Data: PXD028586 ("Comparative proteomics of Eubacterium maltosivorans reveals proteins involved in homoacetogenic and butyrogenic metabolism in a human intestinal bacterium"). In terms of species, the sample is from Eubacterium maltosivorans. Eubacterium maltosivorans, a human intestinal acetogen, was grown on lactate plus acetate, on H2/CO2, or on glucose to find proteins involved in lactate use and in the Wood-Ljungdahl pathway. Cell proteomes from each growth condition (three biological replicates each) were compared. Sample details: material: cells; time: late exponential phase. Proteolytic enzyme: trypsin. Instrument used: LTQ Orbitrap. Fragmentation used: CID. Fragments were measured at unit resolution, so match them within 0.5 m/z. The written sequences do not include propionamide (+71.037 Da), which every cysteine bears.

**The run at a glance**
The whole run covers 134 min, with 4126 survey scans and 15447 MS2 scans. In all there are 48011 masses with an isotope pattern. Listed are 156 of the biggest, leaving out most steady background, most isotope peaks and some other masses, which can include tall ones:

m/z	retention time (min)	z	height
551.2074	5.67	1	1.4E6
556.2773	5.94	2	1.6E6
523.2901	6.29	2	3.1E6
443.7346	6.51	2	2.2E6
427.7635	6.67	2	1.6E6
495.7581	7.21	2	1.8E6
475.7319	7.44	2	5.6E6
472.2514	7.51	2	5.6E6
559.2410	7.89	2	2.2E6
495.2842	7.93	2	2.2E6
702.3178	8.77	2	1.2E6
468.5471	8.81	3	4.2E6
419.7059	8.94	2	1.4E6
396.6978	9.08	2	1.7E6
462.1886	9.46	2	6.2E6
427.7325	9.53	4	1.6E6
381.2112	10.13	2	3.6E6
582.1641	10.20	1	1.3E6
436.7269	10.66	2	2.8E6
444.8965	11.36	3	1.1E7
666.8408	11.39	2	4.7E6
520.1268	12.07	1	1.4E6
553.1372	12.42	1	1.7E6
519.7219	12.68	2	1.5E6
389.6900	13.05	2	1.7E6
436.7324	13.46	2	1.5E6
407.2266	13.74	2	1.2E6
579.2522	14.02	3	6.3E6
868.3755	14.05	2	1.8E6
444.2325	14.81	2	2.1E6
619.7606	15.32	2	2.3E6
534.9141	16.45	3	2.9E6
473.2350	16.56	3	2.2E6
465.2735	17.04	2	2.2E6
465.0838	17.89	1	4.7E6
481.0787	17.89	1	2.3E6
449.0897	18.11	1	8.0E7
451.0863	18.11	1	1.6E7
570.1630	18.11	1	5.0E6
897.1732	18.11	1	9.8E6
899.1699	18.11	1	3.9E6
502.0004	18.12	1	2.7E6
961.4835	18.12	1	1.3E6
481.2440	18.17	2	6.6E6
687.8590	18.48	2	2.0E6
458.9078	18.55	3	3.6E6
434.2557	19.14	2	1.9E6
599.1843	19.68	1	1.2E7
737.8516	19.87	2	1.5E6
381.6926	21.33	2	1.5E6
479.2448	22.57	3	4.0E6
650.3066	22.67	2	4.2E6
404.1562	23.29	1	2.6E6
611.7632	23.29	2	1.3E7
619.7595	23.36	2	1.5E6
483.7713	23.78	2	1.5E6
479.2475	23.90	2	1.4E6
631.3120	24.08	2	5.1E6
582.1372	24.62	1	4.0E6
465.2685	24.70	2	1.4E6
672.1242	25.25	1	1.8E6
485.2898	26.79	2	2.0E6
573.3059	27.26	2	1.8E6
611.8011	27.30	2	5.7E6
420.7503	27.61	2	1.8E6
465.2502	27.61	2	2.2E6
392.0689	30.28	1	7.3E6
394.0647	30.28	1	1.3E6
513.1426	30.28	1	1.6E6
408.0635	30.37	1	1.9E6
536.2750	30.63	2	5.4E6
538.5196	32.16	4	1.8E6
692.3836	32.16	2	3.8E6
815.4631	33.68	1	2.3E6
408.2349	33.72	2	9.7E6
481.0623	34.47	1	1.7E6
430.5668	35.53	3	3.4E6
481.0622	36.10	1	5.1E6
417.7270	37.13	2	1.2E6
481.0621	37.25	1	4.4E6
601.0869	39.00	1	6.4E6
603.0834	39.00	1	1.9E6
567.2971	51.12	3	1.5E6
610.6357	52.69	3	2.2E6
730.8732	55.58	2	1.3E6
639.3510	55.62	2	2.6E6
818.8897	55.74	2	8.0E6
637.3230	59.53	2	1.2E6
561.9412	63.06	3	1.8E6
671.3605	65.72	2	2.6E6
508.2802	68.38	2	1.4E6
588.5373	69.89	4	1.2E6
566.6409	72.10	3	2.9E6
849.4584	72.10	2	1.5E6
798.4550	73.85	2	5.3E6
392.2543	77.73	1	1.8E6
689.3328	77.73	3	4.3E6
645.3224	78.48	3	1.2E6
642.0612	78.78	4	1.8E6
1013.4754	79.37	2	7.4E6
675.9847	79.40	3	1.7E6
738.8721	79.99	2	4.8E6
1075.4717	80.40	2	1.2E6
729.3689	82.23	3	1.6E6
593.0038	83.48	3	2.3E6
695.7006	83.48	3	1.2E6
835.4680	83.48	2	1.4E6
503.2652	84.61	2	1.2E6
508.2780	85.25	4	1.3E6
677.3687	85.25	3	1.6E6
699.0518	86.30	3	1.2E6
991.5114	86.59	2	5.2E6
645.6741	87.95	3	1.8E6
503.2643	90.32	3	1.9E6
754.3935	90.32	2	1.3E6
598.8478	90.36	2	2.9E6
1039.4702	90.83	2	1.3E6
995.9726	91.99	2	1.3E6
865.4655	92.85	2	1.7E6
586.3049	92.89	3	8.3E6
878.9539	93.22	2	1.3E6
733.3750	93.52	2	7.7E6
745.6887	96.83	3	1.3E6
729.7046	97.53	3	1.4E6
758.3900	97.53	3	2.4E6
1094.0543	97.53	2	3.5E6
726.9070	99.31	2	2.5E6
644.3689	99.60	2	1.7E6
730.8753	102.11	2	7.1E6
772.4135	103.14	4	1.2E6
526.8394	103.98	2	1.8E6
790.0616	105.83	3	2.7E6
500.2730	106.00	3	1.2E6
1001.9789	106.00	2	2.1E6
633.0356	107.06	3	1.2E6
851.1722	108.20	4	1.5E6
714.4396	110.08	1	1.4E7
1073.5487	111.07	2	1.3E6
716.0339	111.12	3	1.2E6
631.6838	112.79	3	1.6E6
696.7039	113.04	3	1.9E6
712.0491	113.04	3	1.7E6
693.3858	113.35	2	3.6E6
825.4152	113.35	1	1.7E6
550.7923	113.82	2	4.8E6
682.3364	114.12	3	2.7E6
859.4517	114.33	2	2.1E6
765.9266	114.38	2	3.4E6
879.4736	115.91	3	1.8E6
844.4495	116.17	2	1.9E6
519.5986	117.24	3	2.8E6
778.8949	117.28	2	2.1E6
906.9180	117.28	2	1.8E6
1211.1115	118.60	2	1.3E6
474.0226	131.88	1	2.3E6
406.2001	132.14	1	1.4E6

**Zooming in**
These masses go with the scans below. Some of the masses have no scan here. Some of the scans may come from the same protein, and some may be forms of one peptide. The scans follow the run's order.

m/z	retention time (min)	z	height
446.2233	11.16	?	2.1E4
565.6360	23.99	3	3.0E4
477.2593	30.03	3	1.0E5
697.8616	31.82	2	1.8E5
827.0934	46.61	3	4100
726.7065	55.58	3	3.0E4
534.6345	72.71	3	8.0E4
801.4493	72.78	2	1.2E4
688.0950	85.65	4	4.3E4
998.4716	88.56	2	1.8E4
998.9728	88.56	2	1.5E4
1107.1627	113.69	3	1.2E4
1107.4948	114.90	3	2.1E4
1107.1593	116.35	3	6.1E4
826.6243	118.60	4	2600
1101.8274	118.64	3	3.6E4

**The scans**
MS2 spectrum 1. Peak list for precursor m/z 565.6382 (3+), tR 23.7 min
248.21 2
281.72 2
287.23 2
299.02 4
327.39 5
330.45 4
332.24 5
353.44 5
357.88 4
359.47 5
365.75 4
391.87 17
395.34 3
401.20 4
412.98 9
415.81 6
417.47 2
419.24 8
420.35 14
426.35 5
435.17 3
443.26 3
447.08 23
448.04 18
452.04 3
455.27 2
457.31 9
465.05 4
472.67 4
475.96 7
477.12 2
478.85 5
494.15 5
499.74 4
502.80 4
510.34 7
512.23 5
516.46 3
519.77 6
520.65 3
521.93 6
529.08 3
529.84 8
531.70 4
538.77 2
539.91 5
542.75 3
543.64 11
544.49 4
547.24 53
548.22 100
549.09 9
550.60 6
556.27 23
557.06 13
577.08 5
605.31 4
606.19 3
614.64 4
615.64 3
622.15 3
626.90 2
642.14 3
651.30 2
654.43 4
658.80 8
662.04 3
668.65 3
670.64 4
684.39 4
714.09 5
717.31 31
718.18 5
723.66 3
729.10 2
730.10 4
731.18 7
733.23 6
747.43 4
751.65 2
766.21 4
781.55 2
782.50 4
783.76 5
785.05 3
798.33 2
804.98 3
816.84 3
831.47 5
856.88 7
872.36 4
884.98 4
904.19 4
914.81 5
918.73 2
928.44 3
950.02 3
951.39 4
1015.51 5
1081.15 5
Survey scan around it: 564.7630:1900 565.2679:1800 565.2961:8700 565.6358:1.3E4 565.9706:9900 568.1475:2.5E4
Interpretation: ATKELDPTGPAQPIEK [moderate, 80%]
From: CO-methylating acetyl-CoA synthase (cdhC, A0A4P9CC37), if the peptide is right
Marked peaks: {"y_7++": 391.87, "b_9++": 457.31, "b_5+": 543.64, "b_5+ M+1": 544.49, "y_5+": 614.64, "b_6+": 658.80, "b_8+": 856.88}

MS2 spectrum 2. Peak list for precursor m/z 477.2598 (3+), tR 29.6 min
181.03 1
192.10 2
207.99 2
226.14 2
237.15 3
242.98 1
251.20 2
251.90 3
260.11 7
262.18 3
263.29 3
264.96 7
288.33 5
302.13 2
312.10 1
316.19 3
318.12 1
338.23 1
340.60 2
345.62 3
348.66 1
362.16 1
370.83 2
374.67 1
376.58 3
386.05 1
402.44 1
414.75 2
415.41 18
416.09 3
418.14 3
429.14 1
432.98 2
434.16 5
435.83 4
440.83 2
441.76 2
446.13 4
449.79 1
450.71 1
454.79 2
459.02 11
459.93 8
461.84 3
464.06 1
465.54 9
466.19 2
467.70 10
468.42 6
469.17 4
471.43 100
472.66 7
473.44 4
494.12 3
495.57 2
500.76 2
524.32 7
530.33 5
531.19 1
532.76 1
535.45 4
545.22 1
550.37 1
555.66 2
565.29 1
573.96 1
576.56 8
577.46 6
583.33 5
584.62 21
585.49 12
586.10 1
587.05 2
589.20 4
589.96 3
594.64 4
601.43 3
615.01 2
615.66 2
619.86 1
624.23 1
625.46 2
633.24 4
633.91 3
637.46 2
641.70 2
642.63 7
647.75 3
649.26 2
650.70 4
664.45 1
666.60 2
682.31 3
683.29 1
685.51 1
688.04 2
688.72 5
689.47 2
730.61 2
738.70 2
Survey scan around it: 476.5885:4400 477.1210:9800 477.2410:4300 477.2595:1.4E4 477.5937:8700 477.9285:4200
Interpretation: ELKDDVAERLNK [very high, 99%]
From: CO-methylating acetyl-CoA synthase (cdhC, A0A4P9CC37)
Marked peaks: {"y_7++": 415.41, "p-H2O+++": 471.43, "b_10-H2O++": 576.56, "b_5+": 601.43}

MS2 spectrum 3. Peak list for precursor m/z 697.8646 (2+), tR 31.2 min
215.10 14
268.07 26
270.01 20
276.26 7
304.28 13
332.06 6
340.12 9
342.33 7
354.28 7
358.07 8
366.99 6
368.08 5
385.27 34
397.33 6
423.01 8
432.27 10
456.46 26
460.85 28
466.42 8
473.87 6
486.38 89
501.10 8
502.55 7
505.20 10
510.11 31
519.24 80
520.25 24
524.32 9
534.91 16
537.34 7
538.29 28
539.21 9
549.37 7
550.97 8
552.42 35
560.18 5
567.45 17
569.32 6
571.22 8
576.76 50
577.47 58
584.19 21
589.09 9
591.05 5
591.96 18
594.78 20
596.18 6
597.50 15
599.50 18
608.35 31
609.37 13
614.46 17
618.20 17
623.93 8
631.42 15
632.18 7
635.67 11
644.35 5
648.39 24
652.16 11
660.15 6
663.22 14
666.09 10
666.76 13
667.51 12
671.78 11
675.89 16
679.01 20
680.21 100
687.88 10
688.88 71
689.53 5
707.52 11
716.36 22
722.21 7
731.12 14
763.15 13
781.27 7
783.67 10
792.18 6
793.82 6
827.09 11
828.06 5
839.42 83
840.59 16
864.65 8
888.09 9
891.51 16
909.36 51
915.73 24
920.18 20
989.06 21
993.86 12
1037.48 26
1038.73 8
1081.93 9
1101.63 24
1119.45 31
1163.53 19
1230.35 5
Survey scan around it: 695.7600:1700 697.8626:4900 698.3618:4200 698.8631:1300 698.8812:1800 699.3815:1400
Interpretation: ELDPTGPAQPIEK [very high, 99%]
From: CO-methylating acetyl-CoA synthase (cdhC, A0A4P9CC37)
Marked peaks: {"a_2+": 215.10, "y_2+": 276.26, "b_3-H2O+": 340.12, "b_3+": 358.07, "y_4+": 486.38, "y_10++": 519.24, "y_11++": 576.76, "p-H2O++": 688.88, "b_8+": 781.27, "y_8+": 839.42, "y_8+ M+1": 840.59, "b_9+": 909.36, "y_10+": 1037.48, "b_11+": 1119.45}

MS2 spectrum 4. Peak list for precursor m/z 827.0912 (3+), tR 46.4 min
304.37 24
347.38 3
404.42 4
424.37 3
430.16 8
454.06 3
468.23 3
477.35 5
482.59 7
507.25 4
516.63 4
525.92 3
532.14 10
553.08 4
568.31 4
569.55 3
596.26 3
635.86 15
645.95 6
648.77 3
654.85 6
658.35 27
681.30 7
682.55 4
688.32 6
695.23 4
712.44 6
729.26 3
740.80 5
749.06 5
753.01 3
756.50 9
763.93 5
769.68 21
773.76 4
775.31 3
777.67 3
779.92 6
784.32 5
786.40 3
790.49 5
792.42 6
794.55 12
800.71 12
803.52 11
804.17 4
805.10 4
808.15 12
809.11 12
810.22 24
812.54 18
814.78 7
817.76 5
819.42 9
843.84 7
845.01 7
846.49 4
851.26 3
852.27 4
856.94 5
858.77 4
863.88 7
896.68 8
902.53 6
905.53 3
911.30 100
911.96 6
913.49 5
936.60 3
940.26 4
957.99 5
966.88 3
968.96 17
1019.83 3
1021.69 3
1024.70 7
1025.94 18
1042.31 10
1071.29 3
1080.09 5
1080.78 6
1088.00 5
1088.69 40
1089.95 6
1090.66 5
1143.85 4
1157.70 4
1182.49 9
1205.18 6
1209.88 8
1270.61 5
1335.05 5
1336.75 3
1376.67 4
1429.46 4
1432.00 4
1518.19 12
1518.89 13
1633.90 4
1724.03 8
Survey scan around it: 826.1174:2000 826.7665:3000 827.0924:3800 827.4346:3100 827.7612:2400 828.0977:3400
Interpretation: ATKELDPTGPAQPIEKN[+0.9840]GVIDER [very high, 98%]
From: CO-methylating acetyl-CoA synthase (cdhC, A0A4P9CC37)
Marked peaks: {"y_2+": 304.37, "b_4+": 430.16, "y_4+": 532.14, "y_11++": 635.86, "b_6+": 658.35, "y_6+": 688.32, "y_7-NH3+": 786.40, "y_15++": 812.54, "b_17++": 896.68, "y_17++": 911.30, "y_18++": 968.96, "y_19++": 1025.94, "b_21++": 1088.69, "y_11+": 1270.61}

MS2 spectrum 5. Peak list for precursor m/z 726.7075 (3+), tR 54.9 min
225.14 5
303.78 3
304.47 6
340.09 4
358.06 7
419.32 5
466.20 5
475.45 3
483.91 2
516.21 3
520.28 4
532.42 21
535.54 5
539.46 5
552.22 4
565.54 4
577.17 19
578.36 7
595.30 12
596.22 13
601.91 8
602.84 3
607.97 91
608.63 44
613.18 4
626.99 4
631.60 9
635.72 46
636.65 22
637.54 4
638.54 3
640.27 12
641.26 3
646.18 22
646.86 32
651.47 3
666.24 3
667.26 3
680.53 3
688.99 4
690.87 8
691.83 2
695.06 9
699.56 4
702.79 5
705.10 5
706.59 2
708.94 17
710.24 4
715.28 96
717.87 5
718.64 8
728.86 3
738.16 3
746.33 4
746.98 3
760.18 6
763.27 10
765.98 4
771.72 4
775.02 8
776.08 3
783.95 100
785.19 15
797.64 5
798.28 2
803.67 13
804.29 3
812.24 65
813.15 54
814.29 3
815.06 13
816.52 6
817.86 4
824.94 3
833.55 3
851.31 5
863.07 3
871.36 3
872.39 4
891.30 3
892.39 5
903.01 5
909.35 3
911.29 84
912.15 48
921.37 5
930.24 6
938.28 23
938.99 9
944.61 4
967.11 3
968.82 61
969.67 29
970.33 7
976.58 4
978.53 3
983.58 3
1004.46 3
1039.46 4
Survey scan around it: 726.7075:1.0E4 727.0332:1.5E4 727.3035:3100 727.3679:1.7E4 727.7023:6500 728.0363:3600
Compared with scan 3, this peptide measures about 783.39 Da heavier. Shared peaks include scan 3's b_9+. Shifted by that mass, divided by the ion's charge: scan 3's y_10++ to 911.29 (y_17++ here), y_11++ to 968.82 (y_18++ here).
Interpretation: ELDPTGPAQPIEKNGVIDER [very high, 99%]
From: CO-methylating acetyl-CoA synthase (cdhC, A0A4P9CC37)
Marked peaks: {"y_3+": 419.32, "y_4+": 532.42, "b_6-H2O+": 595.30, "y_17+++": 607.97, "y_11++": 635.72, "y_18+++": 646.18, "b_7+": 710.24, "b_8-H2O+": 763.27, "y_15++": 812.24, "b_16-H2O++": 815.06, "b_9+": 909.35, "y_17++": 911.29, "b_18++": 938.28, "y_18++": 968.82}

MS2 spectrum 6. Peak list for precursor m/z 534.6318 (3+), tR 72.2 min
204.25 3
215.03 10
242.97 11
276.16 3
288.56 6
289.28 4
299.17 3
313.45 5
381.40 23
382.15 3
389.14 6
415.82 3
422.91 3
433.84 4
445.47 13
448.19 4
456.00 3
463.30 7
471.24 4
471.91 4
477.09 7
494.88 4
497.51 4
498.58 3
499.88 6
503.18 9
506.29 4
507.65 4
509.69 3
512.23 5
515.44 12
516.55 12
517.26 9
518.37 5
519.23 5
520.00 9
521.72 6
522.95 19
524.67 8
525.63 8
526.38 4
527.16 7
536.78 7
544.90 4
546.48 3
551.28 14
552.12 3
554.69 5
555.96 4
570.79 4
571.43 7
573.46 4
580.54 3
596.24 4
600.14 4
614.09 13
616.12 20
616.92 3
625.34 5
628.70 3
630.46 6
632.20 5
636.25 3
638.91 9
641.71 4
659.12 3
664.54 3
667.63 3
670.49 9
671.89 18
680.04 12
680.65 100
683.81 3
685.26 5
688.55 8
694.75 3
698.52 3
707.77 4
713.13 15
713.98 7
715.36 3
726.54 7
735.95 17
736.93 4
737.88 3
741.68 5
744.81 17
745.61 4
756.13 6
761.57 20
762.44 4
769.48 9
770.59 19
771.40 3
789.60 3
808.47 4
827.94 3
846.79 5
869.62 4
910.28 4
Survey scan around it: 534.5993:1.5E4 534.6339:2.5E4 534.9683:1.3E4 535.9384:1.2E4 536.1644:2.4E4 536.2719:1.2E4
Interpretation: LEEELVKPIYNVR [very high, 99%]
From: CO-methylating acetyl-CoA synthase (cdhC, A0A4P9CC37)
Marked peaks: {"a_2+": 215.03, "b_2+": 242.97, "y_6++": 381.40, "y_7++": 445.47, "b_9-H2O++": 517.26, "y_4+ or y_9++": 551.28, "b_5+": 614.09, "y_10++": 616.12, "y_11++": 680.65, "b_6+": 713.13, "b_6+ M+1": 713.98, "y_12-H2O++": 735.95, "y_12++": 744.81}

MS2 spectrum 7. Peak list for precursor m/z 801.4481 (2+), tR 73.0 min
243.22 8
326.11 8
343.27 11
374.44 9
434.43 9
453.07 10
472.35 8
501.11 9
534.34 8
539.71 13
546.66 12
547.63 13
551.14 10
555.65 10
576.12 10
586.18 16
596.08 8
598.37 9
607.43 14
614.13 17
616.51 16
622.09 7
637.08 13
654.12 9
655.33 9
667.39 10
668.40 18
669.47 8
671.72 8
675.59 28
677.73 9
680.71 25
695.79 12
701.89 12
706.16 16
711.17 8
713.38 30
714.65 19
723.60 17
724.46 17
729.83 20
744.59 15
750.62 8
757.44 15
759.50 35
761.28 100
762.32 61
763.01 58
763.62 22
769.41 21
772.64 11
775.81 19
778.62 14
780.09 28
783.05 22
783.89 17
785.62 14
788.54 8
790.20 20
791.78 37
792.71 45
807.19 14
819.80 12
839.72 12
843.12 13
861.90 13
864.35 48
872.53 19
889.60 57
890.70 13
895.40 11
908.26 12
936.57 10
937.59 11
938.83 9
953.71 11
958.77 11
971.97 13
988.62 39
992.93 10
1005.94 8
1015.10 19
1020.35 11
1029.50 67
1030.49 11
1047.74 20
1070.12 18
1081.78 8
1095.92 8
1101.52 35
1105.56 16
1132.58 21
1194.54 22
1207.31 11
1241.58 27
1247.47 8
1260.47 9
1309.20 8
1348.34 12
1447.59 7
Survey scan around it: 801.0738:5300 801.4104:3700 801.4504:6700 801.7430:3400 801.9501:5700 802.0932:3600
Same neutral mass as scan 6, in a different charge state. Recurring here: scan 6's b_2+, b_5+ and b_6+.
Interpretation: LEEELVKPIYNVR [very high, 99%]
From: CO-methylating acetyl-CoA synthase (cdhC, A0A4P9CC37)
Marked peaks: {"b_2+": 243.22, "b_4+": 501.11, "y_4-NH3+": 534.34, "y_4+": 551.14, "b_5-H2O+": 596.08, "b_5+": 614.13, "b_6+": 713.38, "y_6+": 761.28, "y_6+ M+1": 762.32, "p-H2O++": 792.71, "y_7-NH3+": 872.53, "y_7+": 889.60, "y_7+ M+1": 890.70, "y_8+": 988.62, "y_9+": 1101.52}

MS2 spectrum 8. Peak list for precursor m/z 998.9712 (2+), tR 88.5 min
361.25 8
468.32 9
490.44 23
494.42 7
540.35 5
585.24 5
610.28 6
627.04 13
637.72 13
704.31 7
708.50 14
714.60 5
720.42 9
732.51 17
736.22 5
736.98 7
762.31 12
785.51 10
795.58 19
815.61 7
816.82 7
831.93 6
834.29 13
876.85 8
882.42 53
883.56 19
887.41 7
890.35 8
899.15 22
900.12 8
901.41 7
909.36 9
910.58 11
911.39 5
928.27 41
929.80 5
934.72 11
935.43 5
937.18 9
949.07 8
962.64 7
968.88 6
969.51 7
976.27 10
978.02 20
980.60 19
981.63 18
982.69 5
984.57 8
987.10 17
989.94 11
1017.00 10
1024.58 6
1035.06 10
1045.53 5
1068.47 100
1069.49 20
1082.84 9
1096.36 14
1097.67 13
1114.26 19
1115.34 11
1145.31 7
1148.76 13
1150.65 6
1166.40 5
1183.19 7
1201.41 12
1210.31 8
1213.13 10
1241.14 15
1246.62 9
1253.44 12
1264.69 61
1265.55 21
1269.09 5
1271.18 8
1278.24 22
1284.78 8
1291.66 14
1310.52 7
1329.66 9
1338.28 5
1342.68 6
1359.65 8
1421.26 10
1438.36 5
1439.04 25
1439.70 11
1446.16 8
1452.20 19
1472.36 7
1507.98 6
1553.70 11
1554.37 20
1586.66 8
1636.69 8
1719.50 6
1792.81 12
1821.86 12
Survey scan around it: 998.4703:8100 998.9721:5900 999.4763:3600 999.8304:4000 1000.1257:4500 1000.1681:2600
Interpretation: VTEIDCPVSVSSAFEGER picked at isotope +1 [very high, 99%]
From: CO-methylating acetyl-CoA synthase (cdhC, A0A4P9CC37)
Marked peaks: {"y_3+": 361.25, "y_4+": 490.44, "b_5-H2O+": 540.35, "y_6+": 708.50, "b_6-H2O+": 714.60, "b_6+": 732.51, "y_7+": 795.58, "y_15++": 834.29, "y_8+": 882.42, "y_8+ M+1": 883.56, "b_8-H2O+": 910.58, "b_8-H2O+ M+1": 911.39, "b_8+": 928.27, "y_17++": 949.07, "p-H2O++": 989.94, "y_10+": 1068.47, "y_10+ M+1": 1069.49, "y_11-NH3+": 1150.65, "y_12+": 1264.69, "y_12+ M+1": 1265.55, "b_13+": 1359.65, "y_13+": 1439.04, "y_14+": 1553.70, "b_17+": 1821.86}

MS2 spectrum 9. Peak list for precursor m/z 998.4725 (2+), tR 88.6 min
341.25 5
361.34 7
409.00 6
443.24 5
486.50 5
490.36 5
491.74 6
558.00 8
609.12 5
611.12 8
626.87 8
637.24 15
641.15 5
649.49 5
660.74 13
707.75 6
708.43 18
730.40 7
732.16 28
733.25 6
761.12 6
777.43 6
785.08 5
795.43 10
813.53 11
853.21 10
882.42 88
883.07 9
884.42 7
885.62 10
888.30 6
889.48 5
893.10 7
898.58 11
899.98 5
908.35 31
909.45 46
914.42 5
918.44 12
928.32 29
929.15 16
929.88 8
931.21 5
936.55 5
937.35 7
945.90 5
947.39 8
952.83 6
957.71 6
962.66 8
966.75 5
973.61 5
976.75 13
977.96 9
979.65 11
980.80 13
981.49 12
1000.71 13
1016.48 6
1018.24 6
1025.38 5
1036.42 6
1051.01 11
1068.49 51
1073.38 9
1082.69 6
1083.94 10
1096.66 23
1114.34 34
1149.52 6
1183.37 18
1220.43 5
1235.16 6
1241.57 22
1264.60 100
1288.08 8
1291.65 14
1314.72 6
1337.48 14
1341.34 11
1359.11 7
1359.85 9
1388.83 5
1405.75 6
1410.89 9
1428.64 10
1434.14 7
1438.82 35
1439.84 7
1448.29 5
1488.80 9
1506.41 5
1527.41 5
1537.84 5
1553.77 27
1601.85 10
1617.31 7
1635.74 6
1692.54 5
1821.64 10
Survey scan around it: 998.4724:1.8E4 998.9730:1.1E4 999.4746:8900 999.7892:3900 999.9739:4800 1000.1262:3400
Interpretation: VTEIDCPVSVSSAFEGER [very high, 99%]
From: CO-methylating acetyl-CoA synthase (cdhC, A0A4P9CC37)
Marked peaks: {"y_3+": 361.34, "b_4+": 443.24, "y_4+": 490.36, "y_5+": 637.24, "y_6+": 708.43, "b_6+": 732.16, "b_6+ M+1": 733.25, "y_7+": 795.43, "y_8+": 882.42, "y_16++": 898.58, "b_8+": 928.32, "b_8+ M+1": 929.15, "y_9+": 981.49, "y_10+": 1068.49, "b_10-H2O+": 1096.66, "b_10+": 1114.34, "y_11-H2O+": 1149.52, "y_12+": 1264.60, "b_13+": 1359.85, "y_13+": 1438.82, "y_13+ M+1": 1439.84, "b_14-H2O+": 1488.80, "y_14+": 1553.77, "b_15+": 1635.74, "b_17+": 1821.64}

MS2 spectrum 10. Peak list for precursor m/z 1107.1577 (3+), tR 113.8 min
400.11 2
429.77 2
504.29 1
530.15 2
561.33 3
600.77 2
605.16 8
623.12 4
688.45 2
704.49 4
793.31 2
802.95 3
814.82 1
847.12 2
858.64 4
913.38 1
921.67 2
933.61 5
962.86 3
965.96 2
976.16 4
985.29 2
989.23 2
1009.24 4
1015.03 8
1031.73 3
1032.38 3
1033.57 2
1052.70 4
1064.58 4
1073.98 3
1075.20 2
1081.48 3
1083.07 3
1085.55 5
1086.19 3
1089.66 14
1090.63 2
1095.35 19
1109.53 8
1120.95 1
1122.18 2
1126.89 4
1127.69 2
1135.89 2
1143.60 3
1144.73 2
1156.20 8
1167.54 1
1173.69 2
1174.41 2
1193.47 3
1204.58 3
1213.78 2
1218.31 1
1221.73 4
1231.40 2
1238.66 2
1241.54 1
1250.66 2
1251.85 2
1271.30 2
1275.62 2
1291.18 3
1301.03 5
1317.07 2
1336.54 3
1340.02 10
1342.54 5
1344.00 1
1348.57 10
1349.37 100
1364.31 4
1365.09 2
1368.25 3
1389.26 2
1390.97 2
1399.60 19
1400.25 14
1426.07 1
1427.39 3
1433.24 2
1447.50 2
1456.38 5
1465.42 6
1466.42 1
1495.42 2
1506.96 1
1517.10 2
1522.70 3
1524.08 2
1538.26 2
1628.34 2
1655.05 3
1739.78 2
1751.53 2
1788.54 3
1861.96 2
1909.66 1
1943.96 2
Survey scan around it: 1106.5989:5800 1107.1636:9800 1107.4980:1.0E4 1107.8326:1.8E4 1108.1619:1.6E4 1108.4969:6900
Interpretation: EFGGMTPTGMTFGELASM[+15.9949]TGGGVQTPGFMGHGR [moderate, 80%]; else EFGGMTPTGMTFGELASMTGGGVQTPGFM[+15.9949]GHGR [very low, 10%]
The doubt is over which residue is modified.
From: CO-methylating acetyl-CoA synthase (cdhC, A0A4P9CC37)
Marked peaks under the best match: {"y_6+": 704.49, "y_17++": 847.12, "y_23++": 1156.20, "y_24++": 1221.73, "y_27-H2O++": 1340.02, "y_27++": 1349.37, "y_28++": 1399.60, "y_29++": 1465.42}

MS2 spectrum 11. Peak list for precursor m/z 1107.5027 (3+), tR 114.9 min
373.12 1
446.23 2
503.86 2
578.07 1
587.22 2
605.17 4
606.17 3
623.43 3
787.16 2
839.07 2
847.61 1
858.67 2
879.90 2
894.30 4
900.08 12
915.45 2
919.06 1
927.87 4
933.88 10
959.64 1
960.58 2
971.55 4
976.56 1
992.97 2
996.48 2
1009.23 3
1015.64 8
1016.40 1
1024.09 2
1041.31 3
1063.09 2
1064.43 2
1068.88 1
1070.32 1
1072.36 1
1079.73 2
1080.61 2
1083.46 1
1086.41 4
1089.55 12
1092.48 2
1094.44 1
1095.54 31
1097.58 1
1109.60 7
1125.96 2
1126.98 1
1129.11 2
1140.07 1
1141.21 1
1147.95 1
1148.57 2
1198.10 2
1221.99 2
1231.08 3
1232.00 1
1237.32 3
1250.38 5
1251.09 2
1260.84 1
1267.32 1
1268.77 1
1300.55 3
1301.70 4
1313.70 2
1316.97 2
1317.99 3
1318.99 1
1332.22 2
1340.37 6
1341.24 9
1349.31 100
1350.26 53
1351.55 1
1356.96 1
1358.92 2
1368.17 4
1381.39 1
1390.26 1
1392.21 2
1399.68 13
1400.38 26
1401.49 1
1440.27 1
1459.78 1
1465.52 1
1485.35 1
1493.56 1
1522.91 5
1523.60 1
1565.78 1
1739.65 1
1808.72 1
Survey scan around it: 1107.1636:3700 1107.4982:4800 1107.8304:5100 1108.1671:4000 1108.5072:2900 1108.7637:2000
Interpretation: EFGGMTPTGM[+15.9949]TFGELASMTGGGVQTPGFMGHGR picked at isotope +1 [high, 85%]; else EFGGMTPTGM[+15.9949]TFGELASMTGGGVQ[+0.9840]TPGFMGHGR [very low, 5%]
Either deamidation, or the instrument picked a heavier isotope.
From: CO-methylating acetyl-CoA synthase (cdhC, A0A4P9CC37)
Marked peaks under the best match: {"b_6-H2O+": 605.17, "b_6+": 623.43, "y_17++": 839.07, "y_27+++": 900.08, "y_28+++": 933.88, "y_32+++": 1064.43, "y_25++": 1250.38, "y_27++": 1349.31, "y_28++": 1399.68}

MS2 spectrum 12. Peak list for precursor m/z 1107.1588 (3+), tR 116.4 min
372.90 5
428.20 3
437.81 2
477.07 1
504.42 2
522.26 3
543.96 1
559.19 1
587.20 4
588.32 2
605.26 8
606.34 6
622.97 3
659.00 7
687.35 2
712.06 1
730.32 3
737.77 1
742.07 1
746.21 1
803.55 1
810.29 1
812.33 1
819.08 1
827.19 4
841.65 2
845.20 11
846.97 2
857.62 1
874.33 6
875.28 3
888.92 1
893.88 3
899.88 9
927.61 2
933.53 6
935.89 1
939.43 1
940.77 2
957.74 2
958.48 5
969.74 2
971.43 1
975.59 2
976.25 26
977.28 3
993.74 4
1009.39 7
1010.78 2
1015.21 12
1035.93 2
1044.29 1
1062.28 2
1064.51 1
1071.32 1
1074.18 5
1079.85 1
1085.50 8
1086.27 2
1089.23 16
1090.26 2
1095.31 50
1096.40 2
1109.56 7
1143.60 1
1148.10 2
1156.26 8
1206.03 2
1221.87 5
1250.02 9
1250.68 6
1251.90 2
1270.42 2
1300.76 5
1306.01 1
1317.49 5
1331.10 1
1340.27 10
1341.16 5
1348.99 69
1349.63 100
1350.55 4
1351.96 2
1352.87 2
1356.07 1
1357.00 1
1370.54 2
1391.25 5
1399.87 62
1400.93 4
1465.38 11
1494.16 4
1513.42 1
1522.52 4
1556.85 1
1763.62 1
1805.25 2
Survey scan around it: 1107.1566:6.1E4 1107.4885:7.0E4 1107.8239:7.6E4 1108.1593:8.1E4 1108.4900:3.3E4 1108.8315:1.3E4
Interpretation: EFGGMTPTGMTFGELASMTGGGVQTPGFM[+15.9949]GHGR [very high, 98%]
From: CO-methylating acetyl-CoA synthase (cdhC, A0A4P9CC37)
Marked peaks: {"b_5+": 522.26, "b_6-H2O+": 605.26, "y_13++": 659.00, "y_14++": 687.35, "y_17++": 846.97, "y_8+": 874.33, "y_8+ M+1": 875.28, "y_27+++": 899.88, "y_28+++": 933.53, "y_9-NH3+": 958.48, "b_10+": 1009.39, "y_31+++": 1015.21, "y_10-H2O+": 1085.50, "y_23++": 1156.26, "y_24++": 1221.87, "y_25++": 1250.02, "y_27-H2O++": 1340.27, "y_27++": 1348.99, "y_28++": 1399.87, "y_29++": 1465.38, "y_31++": 1522.52}

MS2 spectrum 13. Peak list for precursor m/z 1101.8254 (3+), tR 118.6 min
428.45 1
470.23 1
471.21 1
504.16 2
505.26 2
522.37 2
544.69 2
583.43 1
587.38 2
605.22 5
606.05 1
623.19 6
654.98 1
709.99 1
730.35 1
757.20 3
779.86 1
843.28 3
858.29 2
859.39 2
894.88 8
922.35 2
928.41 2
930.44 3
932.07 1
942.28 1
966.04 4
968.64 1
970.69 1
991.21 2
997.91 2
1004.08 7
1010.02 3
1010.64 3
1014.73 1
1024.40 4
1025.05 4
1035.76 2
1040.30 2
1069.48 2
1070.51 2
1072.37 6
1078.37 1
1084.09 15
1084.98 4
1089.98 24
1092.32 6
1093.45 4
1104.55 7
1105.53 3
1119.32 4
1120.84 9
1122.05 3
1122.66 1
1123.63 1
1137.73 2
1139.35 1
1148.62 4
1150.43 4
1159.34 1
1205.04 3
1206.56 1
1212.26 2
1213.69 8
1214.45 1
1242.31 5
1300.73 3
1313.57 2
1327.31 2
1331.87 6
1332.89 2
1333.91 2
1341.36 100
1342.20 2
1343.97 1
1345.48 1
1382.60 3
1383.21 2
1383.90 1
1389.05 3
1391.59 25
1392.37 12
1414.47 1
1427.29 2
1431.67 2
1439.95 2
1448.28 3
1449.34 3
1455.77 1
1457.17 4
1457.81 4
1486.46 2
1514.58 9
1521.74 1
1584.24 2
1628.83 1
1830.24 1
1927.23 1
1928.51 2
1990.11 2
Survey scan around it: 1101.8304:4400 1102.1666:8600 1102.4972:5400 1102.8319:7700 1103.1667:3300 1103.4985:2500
Relative to scan 12, the neutral mass is about 16.00 Da lighter. Shifted by that mass, divided by the ion's charge: that scan's y_24++ to 1213.69, y_25++ to 1242.31, y_27++ to 1341.36, y_27+++ to 894.88, y_28++ to 1391.59.
Interpretation: EFGGMTPTGMTFGELASMTGGGVQTPGFMGHGR [high, 90%]
From: CO-methylating acetyl-CoA synthase (cdhC, A0A4P9CC37)
Marked peaks: {"b_6-H2O+": 605.22, "b_6-H2O+ M+1": 606.05, "b_6+": 623.19, "y_27+++": 894.88, "y_31+++": 1010.02, "y_10-H2O+": 1069.48, "y_10-H2O+ M+1": 1070.51, "y_24++": 1213.69, "y_25++": 1242.31, "y_27++": 1341.36, "y_28-H2O++": 1382.60, "y_28++": 1391.59, "y_29-H2O++": 1448.28, "y_29++": 1457.17, "y_31++": 1514.58}

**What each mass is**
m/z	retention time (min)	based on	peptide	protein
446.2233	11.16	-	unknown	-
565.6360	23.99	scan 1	ATKELDPTGPAQPIEK (uncertain)	cdhC, if the peptide is right
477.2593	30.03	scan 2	ELKDDVAERLNK	cdhC
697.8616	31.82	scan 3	ELDPTGPAQPIEK	cdhC
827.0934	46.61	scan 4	ATKELDPTGPAQPIEKN[+0.9840]GVIDER	cdhC
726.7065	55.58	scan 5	ELDPTGPAQPIEKNGVIDER	cdhC
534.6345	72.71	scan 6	LEEELVKPIYNVR	cdhC
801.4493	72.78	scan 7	LEEELVKPIYNVR	cdhC
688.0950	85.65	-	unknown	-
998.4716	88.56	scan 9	VTEIDCPVSVSSAFEGER	cdhC
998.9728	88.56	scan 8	VTEIDCPVSVSSAFEGER picked at isotope +1	cdhC
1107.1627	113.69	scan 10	EFGGMTPTGMTFGELASM[+15.9949]TGGGVQTPGFMGHGR (site uncertain)	cdhC
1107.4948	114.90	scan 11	EFGGMTPTGM[+15.9949]TFGELASMTGGGVQTPGFMGHGR picked at isotope +1	cdhC
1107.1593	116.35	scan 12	EFGGMTPTGMTFGELASMTGGGVQTPGFM[+15.9949]GHGR	cdhC
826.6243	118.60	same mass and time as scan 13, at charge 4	EFGGMTPTGMTFGELASMTGGGVQTPGFMGHGR	cdhC
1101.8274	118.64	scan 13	EFGGMTPTGMTFGELASMTGGGVQTPGFMGHGR	cdhC

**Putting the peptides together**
- Scans 2, 3, 4, 5, 6, 7, 8, 9, 10, 11, 12 and 13: 7 peptides of CO-methylating acetyl-CoA synthase (cdhC, A0A4P9CC37). These scans cover residues 296-313, 462-474, 524-546, 603-635 and 659-670 of its 715 residues. Scan 1 may belong here too.